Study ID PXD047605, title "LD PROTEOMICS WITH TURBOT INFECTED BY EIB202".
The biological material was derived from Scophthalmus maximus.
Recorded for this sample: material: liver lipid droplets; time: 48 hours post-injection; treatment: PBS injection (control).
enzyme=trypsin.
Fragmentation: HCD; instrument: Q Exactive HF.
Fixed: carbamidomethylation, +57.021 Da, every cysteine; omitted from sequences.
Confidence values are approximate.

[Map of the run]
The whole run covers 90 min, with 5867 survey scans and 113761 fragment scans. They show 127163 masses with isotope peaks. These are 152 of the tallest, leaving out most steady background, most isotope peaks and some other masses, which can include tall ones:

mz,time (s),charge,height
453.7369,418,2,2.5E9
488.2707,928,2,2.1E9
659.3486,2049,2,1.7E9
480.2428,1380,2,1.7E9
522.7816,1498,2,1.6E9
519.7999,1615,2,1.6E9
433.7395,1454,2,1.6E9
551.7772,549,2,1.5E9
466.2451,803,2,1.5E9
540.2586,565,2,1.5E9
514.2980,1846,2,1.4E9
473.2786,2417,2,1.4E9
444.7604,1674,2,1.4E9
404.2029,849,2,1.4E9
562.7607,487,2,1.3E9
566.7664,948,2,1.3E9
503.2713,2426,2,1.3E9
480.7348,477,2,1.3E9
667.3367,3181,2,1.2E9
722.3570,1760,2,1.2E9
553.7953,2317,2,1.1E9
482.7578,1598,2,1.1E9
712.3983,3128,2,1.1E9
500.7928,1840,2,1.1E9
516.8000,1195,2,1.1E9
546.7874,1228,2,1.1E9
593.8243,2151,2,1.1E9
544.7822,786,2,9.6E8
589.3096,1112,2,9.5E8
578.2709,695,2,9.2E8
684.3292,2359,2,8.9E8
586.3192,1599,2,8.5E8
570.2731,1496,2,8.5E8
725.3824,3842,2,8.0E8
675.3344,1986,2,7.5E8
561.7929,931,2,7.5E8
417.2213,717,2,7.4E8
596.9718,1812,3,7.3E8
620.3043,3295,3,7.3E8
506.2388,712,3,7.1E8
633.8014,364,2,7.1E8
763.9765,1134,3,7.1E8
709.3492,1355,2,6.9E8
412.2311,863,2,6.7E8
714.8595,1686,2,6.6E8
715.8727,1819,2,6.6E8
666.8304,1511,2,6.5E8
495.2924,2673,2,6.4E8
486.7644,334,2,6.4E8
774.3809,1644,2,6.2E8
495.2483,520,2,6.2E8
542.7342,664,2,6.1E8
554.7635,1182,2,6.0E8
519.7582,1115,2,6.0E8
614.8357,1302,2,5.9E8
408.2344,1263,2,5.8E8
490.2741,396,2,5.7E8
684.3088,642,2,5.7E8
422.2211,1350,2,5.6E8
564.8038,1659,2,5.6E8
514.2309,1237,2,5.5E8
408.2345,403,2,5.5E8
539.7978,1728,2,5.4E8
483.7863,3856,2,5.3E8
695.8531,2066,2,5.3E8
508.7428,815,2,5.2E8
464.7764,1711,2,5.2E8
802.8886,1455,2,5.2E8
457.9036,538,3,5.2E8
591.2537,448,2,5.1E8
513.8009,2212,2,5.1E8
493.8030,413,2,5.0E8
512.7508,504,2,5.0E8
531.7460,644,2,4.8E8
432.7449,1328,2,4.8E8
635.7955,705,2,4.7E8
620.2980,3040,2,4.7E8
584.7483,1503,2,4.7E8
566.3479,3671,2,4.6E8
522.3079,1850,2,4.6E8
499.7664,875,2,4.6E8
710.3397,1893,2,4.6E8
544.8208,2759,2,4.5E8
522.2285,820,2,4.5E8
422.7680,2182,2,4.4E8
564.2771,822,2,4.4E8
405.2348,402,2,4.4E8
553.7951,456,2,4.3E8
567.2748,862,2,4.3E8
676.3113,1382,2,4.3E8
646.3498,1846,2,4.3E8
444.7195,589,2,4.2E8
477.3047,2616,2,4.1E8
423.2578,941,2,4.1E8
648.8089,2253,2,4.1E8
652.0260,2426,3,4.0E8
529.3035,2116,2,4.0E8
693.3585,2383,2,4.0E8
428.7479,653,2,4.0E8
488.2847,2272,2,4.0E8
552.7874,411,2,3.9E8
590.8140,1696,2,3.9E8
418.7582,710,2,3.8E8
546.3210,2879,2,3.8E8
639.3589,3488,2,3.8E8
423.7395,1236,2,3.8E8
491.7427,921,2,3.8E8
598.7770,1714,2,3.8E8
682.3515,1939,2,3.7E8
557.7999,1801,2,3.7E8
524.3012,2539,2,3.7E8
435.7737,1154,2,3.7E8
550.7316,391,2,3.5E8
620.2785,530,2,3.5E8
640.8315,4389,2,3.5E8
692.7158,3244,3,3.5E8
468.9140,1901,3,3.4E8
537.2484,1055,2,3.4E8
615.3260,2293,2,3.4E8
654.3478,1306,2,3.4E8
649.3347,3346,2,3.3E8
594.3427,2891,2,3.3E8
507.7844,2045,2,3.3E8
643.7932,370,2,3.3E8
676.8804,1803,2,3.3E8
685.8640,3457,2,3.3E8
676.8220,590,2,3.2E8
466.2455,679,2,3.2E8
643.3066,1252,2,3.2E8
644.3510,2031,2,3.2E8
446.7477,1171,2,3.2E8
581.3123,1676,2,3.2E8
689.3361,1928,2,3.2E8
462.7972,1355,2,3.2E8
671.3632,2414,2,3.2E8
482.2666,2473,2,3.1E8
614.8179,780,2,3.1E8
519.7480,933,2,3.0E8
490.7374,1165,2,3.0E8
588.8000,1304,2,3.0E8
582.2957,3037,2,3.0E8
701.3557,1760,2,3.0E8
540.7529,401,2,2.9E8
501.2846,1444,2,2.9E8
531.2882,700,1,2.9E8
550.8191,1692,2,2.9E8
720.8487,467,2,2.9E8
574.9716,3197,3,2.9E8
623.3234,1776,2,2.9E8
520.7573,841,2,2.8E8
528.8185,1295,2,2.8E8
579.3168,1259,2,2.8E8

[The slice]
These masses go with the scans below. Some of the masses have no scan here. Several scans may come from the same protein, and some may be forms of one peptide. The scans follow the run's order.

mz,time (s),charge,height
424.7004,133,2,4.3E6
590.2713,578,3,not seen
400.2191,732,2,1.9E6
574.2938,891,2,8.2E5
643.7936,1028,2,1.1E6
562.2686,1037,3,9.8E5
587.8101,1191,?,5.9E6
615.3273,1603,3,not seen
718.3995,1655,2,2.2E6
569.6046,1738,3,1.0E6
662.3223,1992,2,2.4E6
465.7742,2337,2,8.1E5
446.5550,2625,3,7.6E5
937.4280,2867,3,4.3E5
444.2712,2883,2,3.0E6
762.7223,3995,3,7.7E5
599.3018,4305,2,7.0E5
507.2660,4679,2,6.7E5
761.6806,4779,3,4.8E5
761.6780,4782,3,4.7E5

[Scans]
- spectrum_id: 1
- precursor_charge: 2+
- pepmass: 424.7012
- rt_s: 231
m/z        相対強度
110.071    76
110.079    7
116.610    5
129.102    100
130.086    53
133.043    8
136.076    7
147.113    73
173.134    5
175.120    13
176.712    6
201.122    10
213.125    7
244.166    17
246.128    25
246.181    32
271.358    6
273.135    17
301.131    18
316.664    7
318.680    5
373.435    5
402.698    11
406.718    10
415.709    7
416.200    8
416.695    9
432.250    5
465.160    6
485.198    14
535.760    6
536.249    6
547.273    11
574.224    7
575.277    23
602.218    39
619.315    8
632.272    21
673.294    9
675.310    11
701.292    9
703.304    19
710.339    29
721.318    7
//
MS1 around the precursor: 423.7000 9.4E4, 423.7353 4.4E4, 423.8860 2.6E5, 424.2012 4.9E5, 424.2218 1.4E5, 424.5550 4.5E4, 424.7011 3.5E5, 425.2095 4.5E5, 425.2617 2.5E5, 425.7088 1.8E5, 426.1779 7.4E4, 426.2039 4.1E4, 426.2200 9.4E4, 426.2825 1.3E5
Ions assigned: y1 (147.113); y2 (246.181); y4 (432.250); y5 (547.273); y6 (710.339); b2 (301.131); b5 (602.218); b6 (701.292); y1-H2O (129.102); y1-NH3 (130.086); a2 (273.135); a5 (574.224); a6 (673.294); internal YDGE (465.160); Imm-H (110.071); Imm-Y (136.076)
Suggested sequence: HYDGEVK at M+1
Confidence: 98%
Competing matches: none in contention

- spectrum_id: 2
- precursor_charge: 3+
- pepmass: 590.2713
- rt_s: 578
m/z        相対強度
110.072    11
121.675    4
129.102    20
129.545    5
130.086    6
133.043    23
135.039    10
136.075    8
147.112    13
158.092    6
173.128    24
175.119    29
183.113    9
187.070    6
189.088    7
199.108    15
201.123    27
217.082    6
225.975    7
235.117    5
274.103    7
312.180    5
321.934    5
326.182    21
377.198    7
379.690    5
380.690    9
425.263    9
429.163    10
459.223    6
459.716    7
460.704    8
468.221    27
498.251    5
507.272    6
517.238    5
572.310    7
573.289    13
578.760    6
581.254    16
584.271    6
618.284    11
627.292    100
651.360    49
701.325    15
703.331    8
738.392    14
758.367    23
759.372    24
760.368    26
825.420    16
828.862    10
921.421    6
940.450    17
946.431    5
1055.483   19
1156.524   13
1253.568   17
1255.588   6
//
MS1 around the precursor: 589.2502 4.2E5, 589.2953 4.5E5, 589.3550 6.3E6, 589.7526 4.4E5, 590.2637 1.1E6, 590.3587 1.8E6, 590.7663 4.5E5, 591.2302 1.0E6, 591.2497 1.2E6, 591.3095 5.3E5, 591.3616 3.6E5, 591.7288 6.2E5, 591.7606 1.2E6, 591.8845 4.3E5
Ions assigned: y1 (175.119); y2 (312.180); y3 (425.263); y5 (651.360); y5²⁺ (326.182); y6 (738.392); y7 (825.420); y8 (940.450); y9 (1055.483); y10 (1156.524); y10²⁺ (578.760); y11 (1253.568); y11²⁺ (627.292); b2 (201.123); y1-NH3 (158.092); y11-H2O²⁺ (618.284); b2-H2O (183.113); a2 (173.128); prec-H2O³⁺ (584.271); internal EG (187.070); internal SE-CO (189.088); internal PT (199.108); internal SE (217.082); internal SEG (274.103); internal PTDD (429.163); Imm-H (110.072)
Suggested sequence: LSEGEPTDDSSPEIHR
Confidence: 99%
Competing matches: none in contention

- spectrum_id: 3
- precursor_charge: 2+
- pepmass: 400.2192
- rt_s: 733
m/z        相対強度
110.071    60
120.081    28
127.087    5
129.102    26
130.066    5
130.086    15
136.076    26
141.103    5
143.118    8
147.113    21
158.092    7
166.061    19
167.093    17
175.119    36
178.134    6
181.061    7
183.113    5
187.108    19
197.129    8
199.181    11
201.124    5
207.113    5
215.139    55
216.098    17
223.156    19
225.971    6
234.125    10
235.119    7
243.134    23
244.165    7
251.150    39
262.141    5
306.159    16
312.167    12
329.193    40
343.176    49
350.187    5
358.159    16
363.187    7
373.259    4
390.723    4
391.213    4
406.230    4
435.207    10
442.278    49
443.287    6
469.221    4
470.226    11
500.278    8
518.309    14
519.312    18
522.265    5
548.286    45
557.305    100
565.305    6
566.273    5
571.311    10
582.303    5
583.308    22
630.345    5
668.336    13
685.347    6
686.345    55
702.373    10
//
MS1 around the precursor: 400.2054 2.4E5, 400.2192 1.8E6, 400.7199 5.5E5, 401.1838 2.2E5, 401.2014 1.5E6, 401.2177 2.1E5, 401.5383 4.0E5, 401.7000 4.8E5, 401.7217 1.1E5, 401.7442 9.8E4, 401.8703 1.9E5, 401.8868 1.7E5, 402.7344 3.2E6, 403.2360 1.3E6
Ions assigned: y1 (175.119); y3 (329.193); y4 (442.278); y5 (557.305); y6 (686.345); b2 (243.134); b3 (358.159); y1-NH3 (158.092); y3-NH3 (312.167); y6-H2O (668.336); a2 (215.139); prec-H2O²⁺ (391.213)
Suggested sequence: LEDLPGR
Confidence: 99%
Competing matches: none in contention

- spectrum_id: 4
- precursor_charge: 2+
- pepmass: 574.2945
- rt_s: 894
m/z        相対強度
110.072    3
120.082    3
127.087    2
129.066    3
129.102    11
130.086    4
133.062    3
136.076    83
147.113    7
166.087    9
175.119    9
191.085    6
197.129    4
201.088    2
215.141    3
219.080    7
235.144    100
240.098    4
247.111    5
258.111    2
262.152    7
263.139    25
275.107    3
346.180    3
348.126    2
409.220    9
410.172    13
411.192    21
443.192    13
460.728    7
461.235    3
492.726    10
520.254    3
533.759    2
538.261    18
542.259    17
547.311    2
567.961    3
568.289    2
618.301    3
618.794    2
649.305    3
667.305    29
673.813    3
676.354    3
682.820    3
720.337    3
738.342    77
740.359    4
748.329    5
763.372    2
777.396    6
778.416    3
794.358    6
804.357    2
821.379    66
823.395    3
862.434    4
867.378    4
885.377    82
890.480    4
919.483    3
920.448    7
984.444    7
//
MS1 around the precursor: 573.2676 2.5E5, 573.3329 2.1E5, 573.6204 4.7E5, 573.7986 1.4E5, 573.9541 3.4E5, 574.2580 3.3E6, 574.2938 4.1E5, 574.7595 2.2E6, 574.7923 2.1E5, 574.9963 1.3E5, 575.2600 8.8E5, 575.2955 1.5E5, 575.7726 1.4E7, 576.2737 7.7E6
Ions assigned: y1 (147.113); y5 (547.311); y6 (676.354); y7 (777.396); y8 (890.480); b2 (258.111); y1-H2O (129.102); y1-NH3 (130.086); b2-H2O (240.098); b9-NH3 (984.444)
Suggested sequence: EQLTEAESLK
Confidence: 85%
Competing matches: none in contention
Likely also present: YVM(+15.99)AEEFSR [z=2] - y1 (175.119); y2 (262.152); b2 (263.139); y3 (409.220); y4 (538.261); y5 (667.305); y6 (738.342); y7 (885.377)

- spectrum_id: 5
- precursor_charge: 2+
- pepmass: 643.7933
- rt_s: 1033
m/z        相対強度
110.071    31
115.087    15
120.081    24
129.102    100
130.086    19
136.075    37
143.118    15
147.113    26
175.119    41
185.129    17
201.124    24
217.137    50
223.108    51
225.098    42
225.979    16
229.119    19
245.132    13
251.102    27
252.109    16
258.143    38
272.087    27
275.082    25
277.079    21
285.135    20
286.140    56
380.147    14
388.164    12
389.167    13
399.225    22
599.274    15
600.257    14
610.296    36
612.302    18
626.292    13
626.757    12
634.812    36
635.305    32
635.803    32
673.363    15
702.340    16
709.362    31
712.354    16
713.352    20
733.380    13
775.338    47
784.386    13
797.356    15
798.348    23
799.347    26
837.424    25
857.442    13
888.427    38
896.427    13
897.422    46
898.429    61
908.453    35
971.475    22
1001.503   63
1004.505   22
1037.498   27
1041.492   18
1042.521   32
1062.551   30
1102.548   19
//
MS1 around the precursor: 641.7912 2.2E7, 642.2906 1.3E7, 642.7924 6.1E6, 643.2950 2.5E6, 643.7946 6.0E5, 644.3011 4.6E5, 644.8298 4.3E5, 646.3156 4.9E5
Ions assigned: no ion series assigned
Suggested sequence: no reliable match

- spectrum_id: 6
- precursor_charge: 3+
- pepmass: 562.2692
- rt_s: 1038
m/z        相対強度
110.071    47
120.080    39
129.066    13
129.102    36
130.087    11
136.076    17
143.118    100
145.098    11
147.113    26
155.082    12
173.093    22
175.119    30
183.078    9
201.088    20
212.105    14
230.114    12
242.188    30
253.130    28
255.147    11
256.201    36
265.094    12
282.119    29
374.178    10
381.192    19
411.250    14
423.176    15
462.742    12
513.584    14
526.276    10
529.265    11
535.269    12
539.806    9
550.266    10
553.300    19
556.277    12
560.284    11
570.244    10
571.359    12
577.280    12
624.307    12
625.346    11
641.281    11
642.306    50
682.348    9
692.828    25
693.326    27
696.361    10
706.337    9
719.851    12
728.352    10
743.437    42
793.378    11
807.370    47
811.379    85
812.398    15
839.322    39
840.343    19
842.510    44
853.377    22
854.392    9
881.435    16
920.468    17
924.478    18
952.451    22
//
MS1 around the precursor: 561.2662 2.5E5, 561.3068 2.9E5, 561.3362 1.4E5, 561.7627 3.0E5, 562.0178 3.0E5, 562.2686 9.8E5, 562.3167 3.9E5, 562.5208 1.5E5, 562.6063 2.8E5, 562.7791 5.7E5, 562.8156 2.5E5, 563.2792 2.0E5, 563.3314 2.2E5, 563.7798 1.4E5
Ions assigned: y1 (175.119); y4 (577.280); y6 (807.370); y7 (920.468); y8²⁺ (529.265); y10²⁺ (642.306); y11²⁺ (692.828); y12²⁺ (728.352); b2 (129.066); b3 (230.114); b3-H2O (212.105); b8-H2O²⁺ (374.178); prec-H2O³⁺ (556.277); Imm-H (110.071); y11²⁺+i (693.326)
Suggested sequence: GATATPEHITELCER
Confidence: 99%
Competing matches: none in contention

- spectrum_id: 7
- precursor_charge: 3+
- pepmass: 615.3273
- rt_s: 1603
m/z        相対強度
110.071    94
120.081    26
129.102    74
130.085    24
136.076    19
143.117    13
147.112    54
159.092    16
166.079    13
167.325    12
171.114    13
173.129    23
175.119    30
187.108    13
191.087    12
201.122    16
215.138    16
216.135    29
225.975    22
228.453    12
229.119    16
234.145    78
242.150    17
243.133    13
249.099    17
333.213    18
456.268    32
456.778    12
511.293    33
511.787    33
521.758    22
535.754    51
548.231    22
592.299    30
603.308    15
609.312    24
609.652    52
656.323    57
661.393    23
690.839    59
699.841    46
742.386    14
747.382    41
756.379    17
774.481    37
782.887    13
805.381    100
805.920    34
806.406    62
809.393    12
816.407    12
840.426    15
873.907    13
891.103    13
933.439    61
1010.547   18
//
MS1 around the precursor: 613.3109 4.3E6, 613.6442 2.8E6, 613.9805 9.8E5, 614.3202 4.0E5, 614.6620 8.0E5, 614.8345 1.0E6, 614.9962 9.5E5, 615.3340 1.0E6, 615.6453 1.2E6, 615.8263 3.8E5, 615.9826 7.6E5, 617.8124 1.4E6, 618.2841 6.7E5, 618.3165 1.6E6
Ions assigned: y1 (147.112); y2 (234.145); y3 (333.213); y6 (661.393); y7 (774.481); y8²⁺ (456.268); b6 (805.381); b7 (933.439); b8²⁺ (535.754); b9²⁺ (592.299); b10²⁺ (656.323); b11²⁺ (699.841); b12²⁺ (756.379); b13²⁺ (805.920); y1-H2O (129.102); y1-NH3 (130.085); y2-H2O (216.135); y4-NH3²⁺ (215.138); y9-H2O²⁺ (511.293); y9-NH3²⁺ (511.787); b11-H2O²⁺ (690.839); b12-H2O²⁺ (747.382); b14-H2O²⁺ (840.426); prec-NH3³⁺ (609.652); internal SL-CO (173.129); internal VS (187.108); internal SL (201.122); internal LD (229.119); internal LQ (242.150); Imm-H (110.071); Imm-Y (136.076)
Suggested sequence: RQEYLDQHLQSLVSK
Confidence: 99%
Competing matches: none in contention

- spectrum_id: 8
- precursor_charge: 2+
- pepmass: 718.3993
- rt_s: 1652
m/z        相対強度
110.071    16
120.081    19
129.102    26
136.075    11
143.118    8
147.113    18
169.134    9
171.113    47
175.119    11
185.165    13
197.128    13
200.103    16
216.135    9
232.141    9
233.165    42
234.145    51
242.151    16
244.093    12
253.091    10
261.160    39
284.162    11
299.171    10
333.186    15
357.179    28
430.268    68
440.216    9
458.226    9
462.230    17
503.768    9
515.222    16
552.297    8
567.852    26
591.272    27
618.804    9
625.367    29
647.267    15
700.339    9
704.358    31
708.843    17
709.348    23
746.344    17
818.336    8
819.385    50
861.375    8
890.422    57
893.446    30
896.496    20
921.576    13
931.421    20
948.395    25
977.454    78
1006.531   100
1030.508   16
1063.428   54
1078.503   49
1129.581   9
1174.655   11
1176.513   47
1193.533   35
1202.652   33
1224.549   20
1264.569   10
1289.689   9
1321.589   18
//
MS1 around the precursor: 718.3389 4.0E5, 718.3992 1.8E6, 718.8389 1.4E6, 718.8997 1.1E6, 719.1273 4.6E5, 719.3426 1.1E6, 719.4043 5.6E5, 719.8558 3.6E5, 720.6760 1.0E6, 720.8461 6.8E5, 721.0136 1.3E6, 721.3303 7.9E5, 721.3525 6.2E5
Ions assigned: y1 (147.113); y2 (234.145); y4 (430.268); y9 (921.576); y11²⁺ (567.852); y12²⁺ (625.367); b5 (515.222); b9 (893.446); b10 (1006.531); b10²⁺ (503.768); b11²⁺ (552.297); b12 (1202.652); b13 (1289.689); y1-H2O (129.102); y2-H2O (216.135); a12 (1174.655); internal PVS (284.162)
Suggested sequence: ADDGRPPALLPVSK
Confidence: 99%
Competing matches: none in contention

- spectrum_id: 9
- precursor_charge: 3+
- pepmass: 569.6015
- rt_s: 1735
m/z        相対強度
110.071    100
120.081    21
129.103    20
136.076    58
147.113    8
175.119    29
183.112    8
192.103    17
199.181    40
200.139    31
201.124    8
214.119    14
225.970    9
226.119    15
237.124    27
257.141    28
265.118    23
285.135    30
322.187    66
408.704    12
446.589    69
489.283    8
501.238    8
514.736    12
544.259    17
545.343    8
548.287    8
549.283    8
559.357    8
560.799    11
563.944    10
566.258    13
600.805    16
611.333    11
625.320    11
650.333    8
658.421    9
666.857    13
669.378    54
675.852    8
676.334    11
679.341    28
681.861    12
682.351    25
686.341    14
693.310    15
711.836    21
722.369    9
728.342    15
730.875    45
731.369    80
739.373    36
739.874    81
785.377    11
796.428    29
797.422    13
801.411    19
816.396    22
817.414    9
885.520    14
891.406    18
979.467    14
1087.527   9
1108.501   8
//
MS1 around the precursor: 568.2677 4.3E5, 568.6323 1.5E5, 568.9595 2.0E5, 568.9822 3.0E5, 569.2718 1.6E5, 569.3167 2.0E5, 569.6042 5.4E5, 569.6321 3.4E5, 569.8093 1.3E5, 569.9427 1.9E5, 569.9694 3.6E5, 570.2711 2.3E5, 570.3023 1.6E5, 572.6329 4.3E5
Ions assigned: y1 (175.119); y2 (322.187); y4 (566.258); y5 (679.341); y6 (816.396); y6²⁺ (408.704); y7 (979.467); y8 (1108.501); y12²⁺ (711.836); y13²⁺ (785.377); b2 (285.135); b7 (728.342); b8 (891.406); b9²⁺ (514.736); b12²⁺ (693.310); a2 (257.141); Imm-H (110.071); Imm-F (120.081); Imm-Y (136.076)
Suggested sequence: HFAGSVEYHIEDFR
Confidence: 99%
Competing matches: none in contention

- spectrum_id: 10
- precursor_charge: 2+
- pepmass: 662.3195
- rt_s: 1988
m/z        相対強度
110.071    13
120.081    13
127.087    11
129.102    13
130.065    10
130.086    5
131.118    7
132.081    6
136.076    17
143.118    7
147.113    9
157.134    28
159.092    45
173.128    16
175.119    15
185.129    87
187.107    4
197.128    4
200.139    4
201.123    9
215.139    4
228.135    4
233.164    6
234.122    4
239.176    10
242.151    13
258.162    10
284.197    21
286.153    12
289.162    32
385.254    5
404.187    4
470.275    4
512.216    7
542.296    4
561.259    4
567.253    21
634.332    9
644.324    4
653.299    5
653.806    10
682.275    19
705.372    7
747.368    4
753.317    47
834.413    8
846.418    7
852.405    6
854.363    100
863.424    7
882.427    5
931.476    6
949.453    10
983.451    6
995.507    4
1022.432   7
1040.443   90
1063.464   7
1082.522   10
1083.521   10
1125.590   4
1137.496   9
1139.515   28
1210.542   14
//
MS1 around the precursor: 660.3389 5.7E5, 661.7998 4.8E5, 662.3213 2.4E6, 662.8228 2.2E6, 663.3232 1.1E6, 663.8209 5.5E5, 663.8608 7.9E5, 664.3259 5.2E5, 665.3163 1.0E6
Ions assigned: y1 (175.119); y2 (289.162); y3 (404.187); y4 (567.253); y5 (682.275); y6 (753.317); y7 (854.363); y8 (1040.443); y9 (1139.515); y10 (1210.542); b2 (185.129); b3 (284.197); b4 (470.275); y8-H2O (1022.432); y8-NH3²⁺ (512.216); y9-H2O²⁺ (561.259); a2 (157.134); prec-NH3²⁺ (653.806); internal VW-CO (258.162); internal VW (286.153); Imm-Y (136.076); Imm-W (159.092)
Suggested sequence: IAVWTADYDNR
Confidence: 99%
Competing matches: none in contention

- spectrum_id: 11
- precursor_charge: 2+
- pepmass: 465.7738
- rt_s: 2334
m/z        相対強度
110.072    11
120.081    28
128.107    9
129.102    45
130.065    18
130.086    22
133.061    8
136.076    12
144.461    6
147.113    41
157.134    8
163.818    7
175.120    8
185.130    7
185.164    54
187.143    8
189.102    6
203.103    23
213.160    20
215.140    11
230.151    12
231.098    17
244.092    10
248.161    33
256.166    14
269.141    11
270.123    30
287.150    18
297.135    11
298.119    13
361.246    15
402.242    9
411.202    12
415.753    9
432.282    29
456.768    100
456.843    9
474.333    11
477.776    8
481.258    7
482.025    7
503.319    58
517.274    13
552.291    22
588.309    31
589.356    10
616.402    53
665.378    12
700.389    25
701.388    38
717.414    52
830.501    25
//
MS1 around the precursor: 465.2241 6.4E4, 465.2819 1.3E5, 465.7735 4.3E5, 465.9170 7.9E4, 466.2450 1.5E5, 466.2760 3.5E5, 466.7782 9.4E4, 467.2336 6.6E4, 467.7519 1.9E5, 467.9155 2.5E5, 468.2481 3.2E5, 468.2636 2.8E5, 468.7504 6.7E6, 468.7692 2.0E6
Ions assigned: y1 (147.113); y2 (248.161); y3 (361.246); y4 (432.282); y5 (503.319); y6 (616.402); y1-H2O (129.102); y1-NH3 (130.086); y2-H2O (230.151); b2-H2O (297.135); b2-NH3 (298.119); b3-NH3 (411.202); b4-H2O (481.258); b5-H2O (552.291); b6-H2O (665.378); a2 (287.150); prec-H2O²⁺ (456.768); internal LA-CO (157.134); internal LA (185.130); internal LT-CO (187.143); internal LT (215.140); internal LAA (256.166)
Suggested sequence: QWLAALTK
Confidence: 98%
Competing matches: none in contention

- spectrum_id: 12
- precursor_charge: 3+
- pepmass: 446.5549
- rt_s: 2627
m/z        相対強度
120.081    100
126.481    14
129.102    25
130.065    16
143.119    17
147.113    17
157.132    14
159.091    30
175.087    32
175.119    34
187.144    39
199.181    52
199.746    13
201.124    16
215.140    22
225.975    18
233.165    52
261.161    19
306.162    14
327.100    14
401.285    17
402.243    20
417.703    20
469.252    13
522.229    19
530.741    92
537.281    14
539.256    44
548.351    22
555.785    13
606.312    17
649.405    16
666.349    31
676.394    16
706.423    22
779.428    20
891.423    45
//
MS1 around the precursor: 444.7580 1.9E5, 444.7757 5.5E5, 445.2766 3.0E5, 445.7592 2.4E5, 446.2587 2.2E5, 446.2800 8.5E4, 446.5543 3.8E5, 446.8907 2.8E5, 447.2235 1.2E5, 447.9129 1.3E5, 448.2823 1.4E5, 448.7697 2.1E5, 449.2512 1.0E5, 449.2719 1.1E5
Ions assigned: y1 (175.119); y3 (469.252); y4 (606.312); y6²⁺ (417.703); y7 (891.423); y8²⁺ (539.256); b2 (261.161); y8-NH3²⁺ (530.741); a2 (233.165); Imm-F (120.081); Imm-W (159.091)
Suggested sequence: IFWGNNHFFR
Confidence: 90%
Competing matches: none in contention

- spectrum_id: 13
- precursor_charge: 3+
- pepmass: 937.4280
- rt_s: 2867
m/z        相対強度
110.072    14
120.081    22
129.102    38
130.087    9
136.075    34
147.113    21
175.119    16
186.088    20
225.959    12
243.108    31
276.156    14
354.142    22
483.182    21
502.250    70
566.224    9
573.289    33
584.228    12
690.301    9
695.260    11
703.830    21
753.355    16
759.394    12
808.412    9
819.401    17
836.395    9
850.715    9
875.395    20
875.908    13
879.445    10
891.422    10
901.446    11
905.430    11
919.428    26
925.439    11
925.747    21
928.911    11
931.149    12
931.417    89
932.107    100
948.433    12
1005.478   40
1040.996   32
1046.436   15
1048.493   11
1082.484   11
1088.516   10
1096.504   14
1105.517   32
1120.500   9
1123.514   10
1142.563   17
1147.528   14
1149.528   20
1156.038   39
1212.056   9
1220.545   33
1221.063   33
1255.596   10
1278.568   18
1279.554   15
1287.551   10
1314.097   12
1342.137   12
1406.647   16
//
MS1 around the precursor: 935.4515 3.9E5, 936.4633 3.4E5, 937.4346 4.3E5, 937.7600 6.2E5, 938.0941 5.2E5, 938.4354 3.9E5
Ions assigned: y1 (147.113); y2 (276.156); y4 (502.250); y5 (573.289); y7 (759.394); y8 (919.428); y10 (1149.528); y11 (1278.568); y12 (1406.647); y12²⁺ (703.830); y13²⁺ (753.355); y15²⁺ (875.395); y17²⁺ (1005.478); y18²⁺ (1040.996); y19²⁺ (1105.517); y20²⁺ (1156.038); y21²⁺ (1220.545); b2 (186.088); b3 (243.108); y1-H2O (129.102); y1-NH3 (130.087); y19-H2O²⁺ (1096.504); y20-NH3²⁺ (1147.528); y21-NH3²⁺ (1212.056); b4-NH3 (354.142); b5-NH3 (483.182); b6-NH3 (584.228); b12-H2O (1287.551); prec-H2O³⁺ (931.417); Imm-F (120.081)
Suggested sequence: QGGQETEAFLEDVKETECSVAPEEK
Confidence: 99%
Competing matches: none in contention

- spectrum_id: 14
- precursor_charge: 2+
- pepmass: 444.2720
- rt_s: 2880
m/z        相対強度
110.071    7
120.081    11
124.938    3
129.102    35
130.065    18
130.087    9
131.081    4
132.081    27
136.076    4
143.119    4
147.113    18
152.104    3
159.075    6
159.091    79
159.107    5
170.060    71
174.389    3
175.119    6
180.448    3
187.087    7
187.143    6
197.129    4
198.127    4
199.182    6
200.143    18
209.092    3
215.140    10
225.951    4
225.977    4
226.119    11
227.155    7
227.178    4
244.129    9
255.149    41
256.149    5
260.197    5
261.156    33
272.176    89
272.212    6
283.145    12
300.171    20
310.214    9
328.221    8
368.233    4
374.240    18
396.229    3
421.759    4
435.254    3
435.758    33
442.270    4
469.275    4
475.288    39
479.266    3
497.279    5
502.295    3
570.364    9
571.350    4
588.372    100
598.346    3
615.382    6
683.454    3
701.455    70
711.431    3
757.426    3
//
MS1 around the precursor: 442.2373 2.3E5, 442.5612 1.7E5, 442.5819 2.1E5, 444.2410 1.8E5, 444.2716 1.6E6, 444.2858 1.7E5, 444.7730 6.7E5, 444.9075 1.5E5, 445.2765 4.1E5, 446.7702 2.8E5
Ions assigned: y1 (147.113); y2 (261.156); y3 (374.240); y4 (475.288); y5 (588.372); y6 (701.455); b2 (300.171); y1-H2O (129.102); y1-NH3 (130.087); y2-NH3 (244.129); y5-H2O (570.364); y5-NH3 (571.350); a2 (272.176); prec-NH3²⁺ (435.758); internal LT-CO (187.143); internal LT-H2O (197.129); internal LT (215.140); internal LLT-H2O (310.214); internal LLT (328.221); Imm-W (159.091)
Suggested sequence: WLLTLNK
Confidence: 99%
Competing matches: none in contention

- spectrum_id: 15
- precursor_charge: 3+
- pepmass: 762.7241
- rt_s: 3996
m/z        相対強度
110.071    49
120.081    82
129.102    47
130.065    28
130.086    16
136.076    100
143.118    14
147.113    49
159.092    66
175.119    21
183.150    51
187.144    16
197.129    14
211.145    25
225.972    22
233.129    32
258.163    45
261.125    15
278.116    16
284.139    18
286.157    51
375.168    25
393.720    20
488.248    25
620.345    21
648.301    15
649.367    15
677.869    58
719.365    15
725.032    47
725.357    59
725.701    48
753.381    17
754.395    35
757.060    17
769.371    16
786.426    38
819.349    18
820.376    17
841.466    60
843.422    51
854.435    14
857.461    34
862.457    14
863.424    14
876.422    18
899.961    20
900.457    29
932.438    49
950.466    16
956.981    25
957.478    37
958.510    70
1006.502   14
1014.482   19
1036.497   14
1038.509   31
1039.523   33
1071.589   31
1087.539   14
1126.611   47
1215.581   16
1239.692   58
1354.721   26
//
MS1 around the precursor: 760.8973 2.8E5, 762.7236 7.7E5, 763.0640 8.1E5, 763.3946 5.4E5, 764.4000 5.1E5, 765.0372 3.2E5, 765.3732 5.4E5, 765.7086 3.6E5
Ions assigned: y1 (147.113); y5 (649.367); y6 (786.426); y6²⁺ (393.720); y7 (857.461); y8 (958.510); y9 (1071.589); y11 (1354.721); y11²⁺ (677.869); y14²⁺ (843.422); y15²⁺ (899.961); y16²⁺ (956.981); y17²⁺ (1038.509); y18³⁺ (725.032); b2 (211.145); b4 (488.248); b8 (932.438); b10 (1215.581); b15²⁺ (876.422); b17²⁺ (1006.502); y1-H2O (129.102); y1-NH3 (130.086); a2 (183.150); internal PY-CO (233.129); internal PY (261.125); internal YN (278.116); internal PW (284.139); internal PYN (375.168); Imm-H (110.071); Imm-F (120.081); Imm-Y (136.076); Imm-W (159.092); y15²⁺+i (900.457); y16²⁺+i (957.478)
Suggested sequence: LPYNLSEDPWLTAHNFLQK
Confidence: 99%
Competing matches: none in contention

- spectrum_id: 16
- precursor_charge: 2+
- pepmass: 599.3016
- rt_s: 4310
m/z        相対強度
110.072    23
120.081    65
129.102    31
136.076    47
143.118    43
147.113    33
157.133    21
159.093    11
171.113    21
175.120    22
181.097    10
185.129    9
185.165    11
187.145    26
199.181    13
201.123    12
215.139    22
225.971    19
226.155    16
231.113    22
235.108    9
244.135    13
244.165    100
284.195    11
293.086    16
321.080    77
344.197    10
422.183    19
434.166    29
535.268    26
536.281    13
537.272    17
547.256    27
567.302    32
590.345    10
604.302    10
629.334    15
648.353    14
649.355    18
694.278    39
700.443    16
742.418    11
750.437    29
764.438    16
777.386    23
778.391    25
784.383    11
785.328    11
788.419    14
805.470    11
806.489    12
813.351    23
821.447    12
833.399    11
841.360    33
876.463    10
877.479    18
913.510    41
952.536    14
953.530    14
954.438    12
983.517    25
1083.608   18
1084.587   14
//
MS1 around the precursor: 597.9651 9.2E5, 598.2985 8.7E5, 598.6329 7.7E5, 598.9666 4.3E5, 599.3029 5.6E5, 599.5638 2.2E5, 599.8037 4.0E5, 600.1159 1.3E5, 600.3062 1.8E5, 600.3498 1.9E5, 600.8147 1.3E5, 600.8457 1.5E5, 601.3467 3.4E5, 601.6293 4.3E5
Ions assigned: no ion series assigned
Suggested sequence: no reliable match

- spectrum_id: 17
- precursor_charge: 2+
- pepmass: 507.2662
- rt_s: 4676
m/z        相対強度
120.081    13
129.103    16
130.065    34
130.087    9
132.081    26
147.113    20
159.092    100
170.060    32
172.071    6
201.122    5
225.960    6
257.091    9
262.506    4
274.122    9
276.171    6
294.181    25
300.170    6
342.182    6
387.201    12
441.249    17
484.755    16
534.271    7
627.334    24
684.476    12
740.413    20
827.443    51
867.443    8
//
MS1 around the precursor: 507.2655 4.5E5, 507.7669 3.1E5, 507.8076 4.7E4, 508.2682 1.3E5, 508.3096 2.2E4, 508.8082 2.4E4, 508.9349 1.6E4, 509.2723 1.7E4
Ions assigned: y1 (147.113); y2 (294.181); y3 (441.249); y4 (627.334); y5 (740.413); y6 (827.443); b2 (274.122); b3 (387.201); y1-H2O (129.103); y1-NH3 (130.087); y2-H2O (276.171); internal SL (201.122); internal LW (300.170); internal SLWF (534.271); Imm-F (120.081); Imm-W (159.092)
Suggested sequence: WSLWFFK
Confidence: 99%
Competing matches: none in contention

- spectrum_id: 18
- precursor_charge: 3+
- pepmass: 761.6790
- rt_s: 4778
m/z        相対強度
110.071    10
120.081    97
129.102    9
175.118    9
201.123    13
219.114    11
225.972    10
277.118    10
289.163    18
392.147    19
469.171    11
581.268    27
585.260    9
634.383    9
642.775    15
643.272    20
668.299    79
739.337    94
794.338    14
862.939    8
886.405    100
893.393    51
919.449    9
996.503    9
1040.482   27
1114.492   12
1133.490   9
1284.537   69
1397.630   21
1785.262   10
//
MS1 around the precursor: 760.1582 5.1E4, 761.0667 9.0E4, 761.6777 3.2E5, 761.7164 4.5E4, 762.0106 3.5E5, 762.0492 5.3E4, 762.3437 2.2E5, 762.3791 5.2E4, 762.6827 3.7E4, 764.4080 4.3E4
Ions assigned: y1 (175.118); y2 (289.163); y4 (581.268); y5 (668.299); y6 (739.337); y7 (886.405); b4 (469.171); b7 (794.338); b8 (893.393); b9 (1040.482); b10²⁺ (585.260); b11 (1284.537); b11²⁺ (642.775); b12 (1397.630); internal FA (219.114); internal FE (277.118); internal FED (392.147); Imm-H (110.071); Imm-F (120.081); b11²⁺+i (643.272)
Suggested sequence: SDEHPLDVFEDIFASYENR
Confidence: 99%
Competing matches: none in contention

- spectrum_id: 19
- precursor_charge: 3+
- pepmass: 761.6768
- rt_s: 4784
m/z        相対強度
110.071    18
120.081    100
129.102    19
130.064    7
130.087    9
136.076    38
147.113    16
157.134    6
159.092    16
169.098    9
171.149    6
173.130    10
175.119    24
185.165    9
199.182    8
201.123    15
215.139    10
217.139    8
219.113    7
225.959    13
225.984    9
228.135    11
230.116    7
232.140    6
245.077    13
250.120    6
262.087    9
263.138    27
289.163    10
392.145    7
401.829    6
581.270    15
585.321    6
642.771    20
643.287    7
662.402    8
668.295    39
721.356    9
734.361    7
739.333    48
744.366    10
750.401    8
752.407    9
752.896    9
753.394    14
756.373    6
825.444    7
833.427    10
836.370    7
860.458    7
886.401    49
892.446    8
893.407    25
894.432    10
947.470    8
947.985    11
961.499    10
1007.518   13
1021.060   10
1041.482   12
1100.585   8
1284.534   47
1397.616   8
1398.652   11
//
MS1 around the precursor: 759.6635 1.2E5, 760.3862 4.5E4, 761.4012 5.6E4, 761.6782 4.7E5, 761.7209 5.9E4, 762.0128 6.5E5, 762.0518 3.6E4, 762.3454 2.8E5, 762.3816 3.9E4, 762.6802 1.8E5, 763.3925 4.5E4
The same precursor as scan 18 and at about the same time. The peaks in common include scan 18's b11²⁺, b12, y1, y2, y4, y5, y6 and y7.
Ions assigned: y1 (175.119); y2 (289.163); y4 (581.270); y5 (668.295); y6 (739.333); y7 (886.401); b8 (893.407); b11 (1284.534); b11²⁺ (642.771); b12 (1397.616); internal FA (219.113); internal DE (245.077); internal FED (392.145); Imm-H (110.071); Imm-F (120.081); Imm-Y (136.076)
Suggested sequence: SDEHPLDVFEDIFASYENR
Confidence: 90%
Competing matches: none in contention

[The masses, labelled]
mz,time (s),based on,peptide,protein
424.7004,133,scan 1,HYDGEVK at M+1,Putative kinesin-like protein KIF13B-like (A0A2U9BDV8)
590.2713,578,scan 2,LSEGEPTDDSSPEIHR,Putative unconventional myosin-IXb-like isoform 2 (A0A2U9BIH7)
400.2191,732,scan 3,LEDLPGR,plaa
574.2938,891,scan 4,EQLTEAESLK,a variant or close relative of Putative kinesin-like protein KIF13B-like (A0A2U9BDV8)
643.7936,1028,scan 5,unassigned,-
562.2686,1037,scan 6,GATATPEHITELCER,Putative unconventional myosin-IXb-like isoform 2 (A0A2U9BIH7)
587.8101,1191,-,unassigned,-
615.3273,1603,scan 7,RQEYLDQHLQSLVSK,Putative kinesin-like protein KIF13B-like (A0A2U9BDV8)
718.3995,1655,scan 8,ADDGRPPALLPVSK,Uncharacterized protein (A0A2U9AWJ7)
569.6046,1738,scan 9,HFAGSVEYHIEDFR,Putative unconventional myosin-IXb-like isoform 2 (A0A2U9BIH7)
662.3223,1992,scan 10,IAVWTADYDNR,Eukaryotic translation initiation factor 4E-1A (A0A2U9CJM3)
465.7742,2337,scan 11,QWLAALTK,Putative kinesin-like protein KIF13B-like (A0A2U9BDV8)
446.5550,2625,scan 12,IFWGNNHFFR,Putative kinesin-like protein KIF13B-like (A0A2U9BDV8)
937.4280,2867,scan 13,QGGQETEAFLEDVKETECSVAPEEK,Uncharacterized protein (A0A2U9AWJ7)
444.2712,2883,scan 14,WLLTLNK,Eukaryotic translation initiation factor 4E-1A (A0A2U9CJM3)
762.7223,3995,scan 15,LPYNLSEDPWLTAHNFLQK,plaa
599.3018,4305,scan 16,unassigned,-
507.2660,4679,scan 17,WSLWFFK,Eukaryotic translation initiation factor 4E-1A (A0A2U9CJM3)
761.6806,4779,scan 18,SDEHPLDVFEDIFASYENR,Putative unconventional myosin-IXb-like isoform 2 (A0A2U9BIH7)
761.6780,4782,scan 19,SDEHPLDVFEDIFASYENR,Putative unconventional myosin-IXb-like isoform 2 (A0A2U9BIH7)

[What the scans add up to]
- Scans 1, 4, 7, 11 and 12: 5 peptides of Putative kinesin-like protein KIF13B-like (SMAX5B_013066, A0A2U9BDV8) or of its close relatives.
- Scans 2, 6, 9, 18 and 19: 4 peptides of Putative unconventional myosin-IXb-like isoform 2 (SMAX5B_006459, A0A2U9BIH7). These scans cover residues 607-620, 718-736, 868-882 and 1088-1103 of its 1930 residues.
- Scans 3 and 15: 2 peptides of Phospholipase A-2-activating protein (plaa, A0A8D3BBY0). These scans cover residues 334-340 and 416-434 of its 825 residues.
- Scans 8 and 13: 2 peptides of Uncharacterized protein (F2P81_002321, A0A2U9AWJ7). These scans cover residues 26-64 of its 106 residues.
- Scans 10, 14 and 17: 3 peptides of Eukaryotic translation initiation factor 4E-1A (SMAX5B_003423, A0A2U9CJM3). These scans cover residues 43-49, 113-119 and 163-173 of its 217 residues.